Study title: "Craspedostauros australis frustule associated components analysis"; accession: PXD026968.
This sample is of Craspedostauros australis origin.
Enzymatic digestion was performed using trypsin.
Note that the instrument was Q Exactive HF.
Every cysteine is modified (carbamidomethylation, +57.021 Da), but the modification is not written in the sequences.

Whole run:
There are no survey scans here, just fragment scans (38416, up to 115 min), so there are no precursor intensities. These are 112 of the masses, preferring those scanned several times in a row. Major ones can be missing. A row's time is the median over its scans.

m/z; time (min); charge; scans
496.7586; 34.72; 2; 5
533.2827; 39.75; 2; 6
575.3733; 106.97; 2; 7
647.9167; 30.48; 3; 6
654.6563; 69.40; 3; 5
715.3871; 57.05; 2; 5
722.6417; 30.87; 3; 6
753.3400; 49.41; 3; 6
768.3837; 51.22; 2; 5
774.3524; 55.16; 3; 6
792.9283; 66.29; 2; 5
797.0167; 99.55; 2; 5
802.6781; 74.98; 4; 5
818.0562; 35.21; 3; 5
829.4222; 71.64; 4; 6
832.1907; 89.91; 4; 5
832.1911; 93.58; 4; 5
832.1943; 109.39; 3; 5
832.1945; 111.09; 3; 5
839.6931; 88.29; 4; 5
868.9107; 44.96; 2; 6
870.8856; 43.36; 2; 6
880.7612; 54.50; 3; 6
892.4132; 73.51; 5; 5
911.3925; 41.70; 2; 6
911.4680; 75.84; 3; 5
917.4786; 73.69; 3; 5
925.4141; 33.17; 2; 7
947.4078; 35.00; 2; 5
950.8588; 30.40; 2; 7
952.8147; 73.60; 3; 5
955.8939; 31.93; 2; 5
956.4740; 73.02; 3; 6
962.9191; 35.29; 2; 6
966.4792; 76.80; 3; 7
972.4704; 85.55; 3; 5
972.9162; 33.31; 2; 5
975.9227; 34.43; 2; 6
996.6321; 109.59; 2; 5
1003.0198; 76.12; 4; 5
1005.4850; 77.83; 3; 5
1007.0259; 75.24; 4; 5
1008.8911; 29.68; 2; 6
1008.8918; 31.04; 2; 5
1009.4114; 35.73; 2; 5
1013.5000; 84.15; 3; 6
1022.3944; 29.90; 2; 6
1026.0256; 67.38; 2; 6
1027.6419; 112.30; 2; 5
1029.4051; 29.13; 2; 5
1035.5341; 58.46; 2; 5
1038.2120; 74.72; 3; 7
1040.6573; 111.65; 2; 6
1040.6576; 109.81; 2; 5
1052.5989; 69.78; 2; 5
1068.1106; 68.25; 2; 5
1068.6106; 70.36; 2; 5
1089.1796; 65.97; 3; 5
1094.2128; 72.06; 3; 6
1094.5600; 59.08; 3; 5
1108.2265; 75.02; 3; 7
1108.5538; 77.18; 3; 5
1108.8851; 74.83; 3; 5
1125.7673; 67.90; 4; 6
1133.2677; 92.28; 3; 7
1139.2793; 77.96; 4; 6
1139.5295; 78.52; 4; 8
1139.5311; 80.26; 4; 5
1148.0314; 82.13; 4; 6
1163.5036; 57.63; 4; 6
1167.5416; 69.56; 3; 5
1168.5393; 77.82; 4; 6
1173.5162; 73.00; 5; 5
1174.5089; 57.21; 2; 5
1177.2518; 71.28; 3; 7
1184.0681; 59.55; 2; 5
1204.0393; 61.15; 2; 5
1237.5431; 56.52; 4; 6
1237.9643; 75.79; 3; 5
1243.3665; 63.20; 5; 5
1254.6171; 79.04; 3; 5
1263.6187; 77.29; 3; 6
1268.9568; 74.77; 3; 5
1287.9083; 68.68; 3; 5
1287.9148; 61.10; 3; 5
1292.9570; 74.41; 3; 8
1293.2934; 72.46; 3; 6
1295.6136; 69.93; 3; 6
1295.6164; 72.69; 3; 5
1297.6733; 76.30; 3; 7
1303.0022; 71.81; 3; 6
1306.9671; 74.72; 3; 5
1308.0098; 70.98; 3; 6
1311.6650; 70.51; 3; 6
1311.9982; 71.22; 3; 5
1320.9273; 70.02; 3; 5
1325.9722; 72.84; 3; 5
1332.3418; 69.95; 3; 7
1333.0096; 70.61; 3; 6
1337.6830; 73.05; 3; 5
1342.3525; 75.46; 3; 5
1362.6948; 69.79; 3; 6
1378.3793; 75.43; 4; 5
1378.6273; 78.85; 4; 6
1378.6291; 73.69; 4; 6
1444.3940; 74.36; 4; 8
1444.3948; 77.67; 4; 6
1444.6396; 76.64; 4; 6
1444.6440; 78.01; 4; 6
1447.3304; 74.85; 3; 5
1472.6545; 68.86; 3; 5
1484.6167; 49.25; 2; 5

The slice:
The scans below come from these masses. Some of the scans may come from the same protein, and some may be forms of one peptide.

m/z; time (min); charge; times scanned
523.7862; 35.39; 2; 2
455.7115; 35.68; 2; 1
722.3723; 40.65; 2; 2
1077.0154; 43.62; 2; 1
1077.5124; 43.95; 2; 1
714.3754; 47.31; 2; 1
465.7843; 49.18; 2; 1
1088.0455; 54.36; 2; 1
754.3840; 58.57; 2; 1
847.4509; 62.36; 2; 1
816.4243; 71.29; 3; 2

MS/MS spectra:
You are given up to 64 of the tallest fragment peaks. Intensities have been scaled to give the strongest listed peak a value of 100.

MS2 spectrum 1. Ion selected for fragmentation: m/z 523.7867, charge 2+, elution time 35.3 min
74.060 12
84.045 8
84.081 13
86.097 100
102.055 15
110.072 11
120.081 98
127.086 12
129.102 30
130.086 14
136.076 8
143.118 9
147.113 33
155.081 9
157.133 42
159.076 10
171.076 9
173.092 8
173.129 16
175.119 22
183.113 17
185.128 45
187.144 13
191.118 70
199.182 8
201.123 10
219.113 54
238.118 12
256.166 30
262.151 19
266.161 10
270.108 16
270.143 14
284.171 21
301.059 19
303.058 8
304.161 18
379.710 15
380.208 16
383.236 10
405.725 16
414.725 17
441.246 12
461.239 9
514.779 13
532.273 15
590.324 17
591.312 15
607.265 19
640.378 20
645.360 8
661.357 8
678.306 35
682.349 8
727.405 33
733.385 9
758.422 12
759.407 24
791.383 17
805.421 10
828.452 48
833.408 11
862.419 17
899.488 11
Peaks accounted for: 147.113 -> y1 +K, 284.171 -> y2 +H, 383.236 -> y3 +V, 640.378 -> y6 +GTV, 727.405 -> y7 +S, 828.452 -> y8 +T, 414.725 -> y8++, 899.488 -> y9 +A, 219.113 -> b2 +FA, 129.102 -> y1-H2O, 130.086 -> y1-NH3, 266.161 -> y2-H2O, 405.725 -> y8-H2O++, 441.246 -> y9-H2O++, 191.118 -> a2, 514.779 -> precursor-H2O++, 74.060 -> immonium T, 84.081 -> immonium K-NH3, 110.072 -> immonium H, 120.081 -> immonium F
Proposed peptide: FATSGTVVHK
Certainty: high
Protein: Uncharacterized protein (CAUS1442_LOCUS11301, A0A7R9X0C7)

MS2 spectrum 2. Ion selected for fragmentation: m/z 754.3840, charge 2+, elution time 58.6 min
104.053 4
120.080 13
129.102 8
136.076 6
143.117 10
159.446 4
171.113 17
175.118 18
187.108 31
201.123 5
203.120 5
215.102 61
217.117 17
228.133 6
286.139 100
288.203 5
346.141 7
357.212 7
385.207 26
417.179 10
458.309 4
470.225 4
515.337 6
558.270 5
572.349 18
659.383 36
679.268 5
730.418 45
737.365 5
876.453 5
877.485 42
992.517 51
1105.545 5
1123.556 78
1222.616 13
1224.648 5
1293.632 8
Peaks accounted for: 175.118 -> y1 +R, 288.203 -> y2 +I, 458.309 -> y4 +GI, 572.349 -> y6 +GG, 659.383 -> y7 +S, 730.418 -> y8 +A, 877.485 -> y9 +F, 992.517 -> y10 +D, 1123.556 -> y11 +M, 1222.616 -> y12 +V, 215.102 -> b2 +DV, 286.139 -> b3 +A, 385.207 -> b4 +V, 1105.545 -> y11-H2O, 187.108 -> a2, 357.212 -> a4, 143.117 -> int. VA-CO, 171.113 -> int. VA, 228.133 -> int. GGI, 346.141 -> int. VMD, 417.179 -> int. AVMD, 104.053 -> immonium M, 120.080 -> immonium F
Proposed peptide: DVAVMDFASGGGIIR
Certainty: high
Protein: Uncharacterized protein (CAUS1442_LOCUS11301, A0A7R9X0C7)

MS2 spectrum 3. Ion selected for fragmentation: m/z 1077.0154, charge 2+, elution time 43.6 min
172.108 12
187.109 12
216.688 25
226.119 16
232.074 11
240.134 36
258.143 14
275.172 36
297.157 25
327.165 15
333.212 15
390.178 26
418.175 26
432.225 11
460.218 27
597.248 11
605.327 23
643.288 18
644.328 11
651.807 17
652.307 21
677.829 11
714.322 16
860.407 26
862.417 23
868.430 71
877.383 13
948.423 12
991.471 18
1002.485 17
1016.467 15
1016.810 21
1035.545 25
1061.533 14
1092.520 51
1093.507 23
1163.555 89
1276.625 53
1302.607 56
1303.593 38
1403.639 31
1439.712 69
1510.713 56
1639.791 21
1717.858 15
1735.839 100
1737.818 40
Peaks accounted for: 333.212 -> y3 +SVK, 605.327 -> y6 +SNA, 862.417 -> y8 +QE, 991.471 -> y9 +E, 1092.520 -> y10 +T, 1163.555 -> y11 +A, 1276.625 -> y12 +L, 1439.712 -> y13 +Y, 1510.713 -> y14 +A, 1735.839 -> y17 +PGA, 868.430 -> y17++, 187.109 -> b2 +VS, 258.143 -> b3 +A, 418.175 -> b4 +C, 643.288 -> b7 +PGA, 714.322 -> b8 +A, 877.383 -> b9 +Y, 1717.858 -> y17-H2O, 240.134 -> b3-H2O, 390.178 -> a4, 226.119 -> int. PGA, 232.074 -> int. AC, 297.157 -> int. PGAA, 460.218 -> int. PGAAY
Proposed peptide: VSACPGAAYLATEQESNASVK
Certainty: high
Protein: Uncharacterized protein (CAUS1442_LOCUS11301, A0A7R9X0C7)

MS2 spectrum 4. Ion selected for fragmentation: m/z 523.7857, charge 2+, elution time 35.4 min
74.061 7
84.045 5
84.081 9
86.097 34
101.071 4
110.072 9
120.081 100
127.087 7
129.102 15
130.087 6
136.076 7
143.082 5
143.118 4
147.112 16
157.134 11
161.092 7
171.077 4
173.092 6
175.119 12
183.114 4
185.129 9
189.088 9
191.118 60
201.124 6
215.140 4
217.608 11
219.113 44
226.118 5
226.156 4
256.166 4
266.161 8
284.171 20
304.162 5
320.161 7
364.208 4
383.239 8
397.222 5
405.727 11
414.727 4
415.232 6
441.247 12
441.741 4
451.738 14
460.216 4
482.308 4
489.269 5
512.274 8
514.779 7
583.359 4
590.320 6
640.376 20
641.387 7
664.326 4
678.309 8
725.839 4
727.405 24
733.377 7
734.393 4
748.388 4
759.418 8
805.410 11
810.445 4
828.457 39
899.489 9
Same precursor as scan 1 and at about the same time. The peaks in common include scan 1's y1, y2, y3, y6, y7, y8, y8++ and y9.
Peaks accounted for: 147.112 -> y1 +K, 284.171 -> y2 +H, 383.239 -> y3 +V, 482.308 -> y4 +V, 583.359 -> y5 +T, 640.376 -> y6 +G, 727.405 -> y7 +S, 364.208 -> y7++, 828.457 -> y8 +T, 414.727 -> y8++, 899.489 -> y9 +A, 219.113 -> b2 +FA, 320.161 -> b3 +T, 664.326 -> b7, 129.102 -> y1-H2O, 130.087 -> y1-NH3, 266.161 -> y2-H2O, 810.445 -> y8-H2O, 405.727 -> y8-H2O++, 441.247 -> y9-H2O++, 441.741 -> y9-NH3++, 191.118 -> a2, 514.779 -> precursor-H2O++, 161.092 -> int. TS-CO, 171.077 -> int. TS-H2O, 173.092 -> int. AT, 183.114 -> int. TV-H2O, 189.088 -> int. TS, 201.124 -> int. TV, 74.061 -> immonium T, 84.081 -> immonium K-NH3, 110.072 -> immonium H, 120.081 -> immonium F
Proposed peptide: FATSGTVVHK
Certainty: high
Protein: Uncharacterized protein (CAUS1442_LOCUS11301, A0A7R9X0C7)

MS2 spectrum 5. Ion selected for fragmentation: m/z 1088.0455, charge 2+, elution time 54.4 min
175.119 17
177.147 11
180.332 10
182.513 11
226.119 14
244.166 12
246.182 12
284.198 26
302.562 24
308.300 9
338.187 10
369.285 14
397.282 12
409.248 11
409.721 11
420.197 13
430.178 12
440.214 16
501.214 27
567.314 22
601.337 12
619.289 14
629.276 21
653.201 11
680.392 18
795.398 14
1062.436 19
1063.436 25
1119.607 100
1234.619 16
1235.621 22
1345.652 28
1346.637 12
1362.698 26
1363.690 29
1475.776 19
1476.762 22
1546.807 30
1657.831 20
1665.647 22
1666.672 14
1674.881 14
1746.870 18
Peaks accounted for: 246.182 -> y2 +VK, 409.248 -> y3 +Y, 567.314 -> y5 +SA, 680.392 -> y6 +L, 1119.607 -> y10, 1234.619 -> y11 +D, 1362.698 -> y12 +Q, 1475.776 -> y13 +I, 1546.807 -> y14 +A, 1674.881 -> y15 +Q, 430.178 -> b4, 501.214 -> b5 +A, 629.276 -> b6 +Q, 1345.652 -> y12-NH3, 1657.831 -> y15-NH3, 226.119 -> int. PQ, 440.214 -> int. DPNL, 1235.621 -> y11 isotope, 1363.690 -> y12 isotope
Proposed peptide: M[+15.9949]GPQAQAIQDPNLDLSAYVK
Certainty: high
Protein: Uncharacterized protein (CAUS1442_LOCUS11301, A0A7R9X0C7)

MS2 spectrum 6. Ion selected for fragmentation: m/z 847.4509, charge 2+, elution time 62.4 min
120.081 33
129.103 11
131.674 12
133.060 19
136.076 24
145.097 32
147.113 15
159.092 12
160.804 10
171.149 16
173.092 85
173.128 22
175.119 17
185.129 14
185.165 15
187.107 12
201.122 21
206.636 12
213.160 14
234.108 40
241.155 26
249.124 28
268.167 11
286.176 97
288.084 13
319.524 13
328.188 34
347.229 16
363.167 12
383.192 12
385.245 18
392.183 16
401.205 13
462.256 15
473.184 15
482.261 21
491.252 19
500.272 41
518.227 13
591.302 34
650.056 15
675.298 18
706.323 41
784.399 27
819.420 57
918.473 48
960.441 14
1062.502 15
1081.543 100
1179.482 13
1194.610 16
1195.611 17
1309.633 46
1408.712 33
Peaks accounted for: 147.113 -> y1 +K, 347.229 -> y3 +LS, 462.256 -> y4 +D, 591.302 -> y5 +E, 706.323 -> y6 +D, 819.420 -> y7 +I, 918.473 -> y8 +V, 1081.543 -> y9 +Y, 1194.610 -> y10 +I, 1309.633 -> y11 +D, 1408.712 -> y12 +V, 173.092 -> b2 +TA, 286.176 -> b3 +I, 385.245 -> b4 +V, 500.272 -> b5 +D, 129.103 -> y1-H2O, 401.205 -> y7-H2O++, 268.167 -> b3-H2O, 482.261 -> b5-H2O, 145.097 -> a2, 173.128 -> int. LS-CO, 185.129 -> int. AI, 185.165 -> int. IV-CO, 201.122 -> int. LS, 213.160 -> int. IV, 328.188 -> int. IVD, 392.183 -> int. DIY, 491.252 -> int. VDIY, 136.076 -> immonium Y, 1195.611 -> y10 isotope
Proposed peptide: TAIVDIYVIDEDLSK
Certainty: high
Protein: Uncharacterized protein (CAUS1442_LOCUS11301, A0A7R9X0C7)

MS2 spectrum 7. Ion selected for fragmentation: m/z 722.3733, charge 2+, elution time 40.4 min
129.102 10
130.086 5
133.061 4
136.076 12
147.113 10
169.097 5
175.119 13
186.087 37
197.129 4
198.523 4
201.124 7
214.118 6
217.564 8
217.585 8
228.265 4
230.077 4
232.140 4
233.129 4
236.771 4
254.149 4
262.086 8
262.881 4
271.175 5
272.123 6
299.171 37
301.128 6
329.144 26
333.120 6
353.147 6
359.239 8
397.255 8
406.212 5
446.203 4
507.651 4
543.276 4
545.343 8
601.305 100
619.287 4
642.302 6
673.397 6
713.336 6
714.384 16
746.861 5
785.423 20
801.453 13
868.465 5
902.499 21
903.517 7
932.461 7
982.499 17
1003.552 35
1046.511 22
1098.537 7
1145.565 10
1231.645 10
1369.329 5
Peaks accounted for: 175.119 -> y1 +R, 232.140 -> y2 +G, 601.305 -> y6, 714.384 -> y7 +L, 785.423 -> y8 +A, 932.461 -> y9 +M[+15.9949], 1046.511 -> y10 +N, 1145.565 -> y11 +V, 186.087 -> b2 +AN, 299.171 -> b3 +I, 868.465 -> y9-CH4SO, 982.499 -> y10-CH4SO, 713.336 -> b7-NH3, 271.175 -> a3, 214.118 -> int. VN, 262.086 -> int. NM[+15.9949], 333.120 -> int. NM[+15.9949]A, 446.203 -> int. NM[+15.9949]AL
Proposed peptide: ANIVNM[+15.9949]ALPGQSGR
Certainty: high
Protein: Uncharacterized protein (CAUS1442_LOCUS11301, A0A7R9X0C7)

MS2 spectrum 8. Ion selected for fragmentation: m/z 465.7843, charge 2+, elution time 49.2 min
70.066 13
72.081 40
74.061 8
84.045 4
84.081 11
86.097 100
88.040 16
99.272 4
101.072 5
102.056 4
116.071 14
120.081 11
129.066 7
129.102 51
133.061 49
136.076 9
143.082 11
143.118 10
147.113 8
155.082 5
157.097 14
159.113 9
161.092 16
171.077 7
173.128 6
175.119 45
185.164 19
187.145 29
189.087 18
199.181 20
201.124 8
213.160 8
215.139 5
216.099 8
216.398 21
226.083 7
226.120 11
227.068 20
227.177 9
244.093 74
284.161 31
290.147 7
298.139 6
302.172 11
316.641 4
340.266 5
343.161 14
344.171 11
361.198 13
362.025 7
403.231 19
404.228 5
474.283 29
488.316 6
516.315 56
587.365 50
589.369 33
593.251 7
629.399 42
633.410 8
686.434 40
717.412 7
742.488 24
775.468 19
Peaks accounted for: 175.119 -> y1 +R, 290.147 -> y2 +D, 403.231 -> y3 +L, 516.315 -> y4 +L, 629.399 -> y5 +L, 742.488 -> y6 +L, 189.087 -> b2 +ST, 302.172 -> b3 +L, 171.077 -> b2-H2O, 284.161 -> b3-H2O, 161.092 -> a2, 74.061 -> immonium T, 86.097 -> immonium L/I, 88.040 -> immonium D
Proposed peptide: STLLLLDR
Certainty: high
Protein: Uncharacterized protein (CAUS1442_LOCUS9089, A0A7R9WX81)

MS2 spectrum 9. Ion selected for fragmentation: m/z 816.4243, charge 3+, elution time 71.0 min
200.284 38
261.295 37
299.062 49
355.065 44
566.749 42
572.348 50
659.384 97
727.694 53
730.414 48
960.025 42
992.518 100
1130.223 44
Peaks accounted for: 572.348 -> y6, 659.384 -> y7 +S, 730.414 -> y8 +A, 992.518 -> y10 +DF
Proposed peptide: VGGNINLDRDVAVMDFASGGGIIR at M+1
Certainty: low
Protein: Uncharacterized protein (CAUS1442_LOCUS11301, A0A7R9X0C7), if the peptide is right

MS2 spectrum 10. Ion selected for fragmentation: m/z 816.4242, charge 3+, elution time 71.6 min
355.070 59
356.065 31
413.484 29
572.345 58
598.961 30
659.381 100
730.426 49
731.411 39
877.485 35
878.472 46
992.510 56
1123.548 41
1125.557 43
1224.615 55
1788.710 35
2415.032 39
Peaks accounted for: 572.345 -> y6, 659.381 -> y7 +S, 730.426 -> y8 +A, 877.485 -> y9 +F, 992.510 -> y10 +D, 1123.548 -> y11 +M, 1224.615 -> b12
Proposed peptide: VGGNINLDRDVAVMDFASGGGIIR at M+1
Certainty: fairly high
Protein: Uncharacterized protein (CAUS1442_LOCUS11301, A0A7R9X0C7)

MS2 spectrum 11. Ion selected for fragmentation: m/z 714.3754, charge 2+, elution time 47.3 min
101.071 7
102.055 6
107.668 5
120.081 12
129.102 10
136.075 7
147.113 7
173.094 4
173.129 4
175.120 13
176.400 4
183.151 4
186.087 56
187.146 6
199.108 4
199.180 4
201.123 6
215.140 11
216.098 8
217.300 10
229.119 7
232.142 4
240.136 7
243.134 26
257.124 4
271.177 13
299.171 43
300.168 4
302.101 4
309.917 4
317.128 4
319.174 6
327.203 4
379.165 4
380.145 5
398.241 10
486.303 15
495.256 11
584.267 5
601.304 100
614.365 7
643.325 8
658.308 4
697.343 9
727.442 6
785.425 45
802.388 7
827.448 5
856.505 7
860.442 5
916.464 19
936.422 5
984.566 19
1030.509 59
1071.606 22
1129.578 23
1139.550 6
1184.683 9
Compared with scan 7, the neutral mass is about 16.00 Da lighter. Shared peaks include that scan's b2, b3, y1, y2, y6 and y8. Moved by the same mass: scan 7's y9 to 916.464, y10 to 1030.509, y11 to 1129.578.
Peaks accounted for: 175.120 -> y1 +R, 232.142 -> y2 +G, 319.174 -> y3 +S, 601.304 -> y6 +PGQ, 785.425 -> y8 +AL, 916.464 -> y9 +M, 1030.509 -> y10 +N, 1129.578 -> y11 +V, 186.087 -> b2 +AN, 299.171 -> b3 +I, 398.241 -> b4 +V, 643.325 -> b6 +NM, 827.448 -> b8 +AL, 495.256 -> b5-NH3, 697.343 -> b7-NH3, 271.177 -> a3, 216.098 -> int. QS, 317.128 -> int. NMA, 327.203 -> int. NIV, 101.071 -> immonium Q
Proposed peptide: ANIVNMALPGQSGR
Certainty: high
Protein: Uncharacterized protein (CAUS1442_LOCUS11301, A0A7R9X0C7)

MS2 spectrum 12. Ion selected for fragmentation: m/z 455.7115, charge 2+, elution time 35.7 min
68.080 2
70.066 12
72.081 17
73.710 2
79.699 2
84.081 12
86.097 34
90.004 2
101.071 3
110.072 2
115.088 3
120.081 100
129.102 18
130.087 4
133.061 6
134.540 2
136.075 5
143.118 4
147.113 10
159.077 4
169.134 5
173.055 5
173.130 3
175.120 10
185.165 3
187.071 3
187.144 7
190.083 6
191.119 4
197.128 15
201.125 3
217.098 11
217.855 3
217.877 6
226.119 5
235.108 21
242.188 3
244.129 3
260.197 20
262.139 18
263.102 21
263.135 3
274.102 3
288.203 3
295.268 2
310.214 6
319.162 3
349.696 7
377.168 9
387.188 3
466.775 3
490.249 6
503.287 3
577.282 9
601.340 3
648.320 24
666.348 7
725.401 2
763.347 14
Peaks accounted for: 147.113 -> y1 +K, 262.139 -> y2 +D, 377.168 -> y3 +D, 490.249 -> y4 +L, 577.282 -> y5 +S, 648.320 -> y6 +A, 763.347 -> y7 +D, 263.102 -> b2 +FD, 129.102 -> y1-H2O, 130.087 -> y1-NH3, 244.129 -> y2-H2O, 235.108 -> a2, 159.077 -> int. AS, 173.130 -> int. SL-CO, 187.071 -> int. DA, 201.125 -> int. SL, 274.102 -> int. DAS, 387.188 -> int. DASL, 84.081 -> immonium K-NH3, 86.097 -> immonium L/I, 120.081 -> immonium F
Proposed peptide: FDASLDDK
Certainty: high
Protein: Uncharacterized protein (CAUS1442_LOCUS11301, A0A7R9X0C7)

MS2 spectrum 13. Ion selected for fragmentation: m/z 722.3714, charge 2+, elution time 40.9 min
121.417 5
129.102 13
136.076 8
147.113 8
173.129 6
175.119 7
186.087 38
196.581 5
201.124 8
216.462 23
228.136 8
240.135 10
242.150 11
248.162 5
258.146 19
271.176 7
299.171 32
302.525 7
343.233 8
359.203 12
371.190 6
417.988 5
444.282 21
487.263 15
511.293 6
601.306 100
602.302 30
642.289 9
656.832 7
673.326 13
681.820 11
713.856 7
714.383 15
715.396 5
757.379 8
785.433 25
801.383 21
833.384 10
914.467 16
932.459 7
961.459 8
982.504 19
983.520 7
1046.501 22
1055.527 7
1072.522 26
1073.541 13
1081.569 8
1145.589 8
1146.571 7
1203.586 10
Same precursor as scan 7. Recurring here: that scan's b3, y1, y6, y7, y8, y9, y10 and y11.
Peaks accounted for: 175.119 -> y1 +R, 601.306 -> y6, 714.383 -> y7 +L, 785.433 -> y8 +A, 932.459 -> y9 +M[+15.9949], 1046.501 -> y10 +N, 1145.589 -> y11 +V, 186.087 -> b2 +AN, 299.171 -> b3 +I, 982.504 -> y10-CH4SO, 1081.569 -> y11-CH4SO, 642.289 -> b6-NH3, 271.176 -> a3, 713.856 -> precursor-NH3++, 228.136 -> int. NI
Proposed peptide: ANIVNM[+15.9949]ALPGQSGR
Certainty: high
Protein: Uncharacterized protein (CAUS1442_LOCUS11301, A0A7R9X0C7)

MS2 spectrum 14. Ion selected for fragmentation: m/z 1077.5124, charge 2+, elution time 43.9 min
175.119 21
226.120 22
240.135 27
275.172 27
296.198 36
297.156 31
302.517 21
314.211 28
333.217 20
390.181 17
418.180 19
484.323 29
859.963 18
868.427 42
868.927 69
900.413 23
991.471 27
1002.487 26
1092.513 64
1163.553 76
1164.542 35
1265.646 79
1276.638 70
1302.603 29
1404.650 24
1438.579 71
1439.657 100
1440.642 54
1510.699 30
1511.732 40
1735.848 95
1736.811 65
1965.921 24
Peaks accounted for: 333.217 -> y3 +SVK, 991.471 -> y9, 1092.513 -> y10 +T, 1163.553 -> y11 +A, 1276.638 -> y12 +L, 1735.848 -> y17, 868.427 -> y17++, 418.180 -> b4, 240.135 -> b3-H2O, 390.181 -> a4, 226.120 -> int. PGA, 297.156 -> int. PGAA, 868.927 -> y17++ isotope
Proposed peptide: VSACPGAAYLATEQESNASVK at M+1
Certainty: fairly high
Protein: Uncharacterized protein (CAUS1442_LOCUS11301, A0A7R9X0C7)

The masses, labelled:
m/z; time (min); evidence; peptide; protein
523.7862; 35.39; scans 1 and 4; FATSGTVVHK; Uncharacterized protein (A0A7R9X0C7)
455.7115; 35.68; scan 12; FDASLDDK; Uncharacterized protein (A0A7R9X0C7)
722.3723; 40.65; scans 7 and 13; ANIVNM[+15.9949]ALPGQSGR; Uncharacterized protein (A0A7R9X0C7)
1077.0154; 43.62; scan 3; VSACPGAAYLATEQESNASVK; Uncharacterized protein (A0A7R9X0C7)
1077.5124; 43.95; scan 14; VSACPGAAYLATEQESNASVK at M+1; Uncharacterized protein (A0A7R9X0C7)
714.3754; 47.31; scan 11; ANIVNMALPGQSGR; Uncharacterized protein (A0A7R9X0C7)
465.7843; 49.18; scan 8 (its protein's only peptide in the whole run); STLLLLDR; Uncharacterized protein (A0A7R9WX81) (rests on one peptide)
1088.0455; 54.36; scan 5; M[+15.9949]GPQAQAIQDPNLDLSAYVK; Uncharacterized protein (A0A7R9X0C7)
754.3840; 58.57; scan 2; DVAVMDFASGGGIIR; Uncharacterized protein (A0A7R9X0C7)
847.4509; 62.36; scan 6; TAIVDIYVIDEDLSK; Uncharacterized protein (A0A7R9X0C7)
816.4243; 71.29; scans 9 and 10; VGGNINLDRDVAVMDFASGGGIIR at M+1; Uncharacterized protein (A0A7R9X0C7)

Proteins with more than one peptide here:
- Scans 1, 2, 3, 4, 5, 6, 7, 10, 11, 12, 13 and 14: 8 peptides of Uncharacterized protein (CAUS1442_LOCUS11301, A0A7R9X0C7). These scans cover residues 143-163, 386-409, 422-441, 502-509, 585-608 and 747-761 of its 816 residues. Scan 9 may belong here too.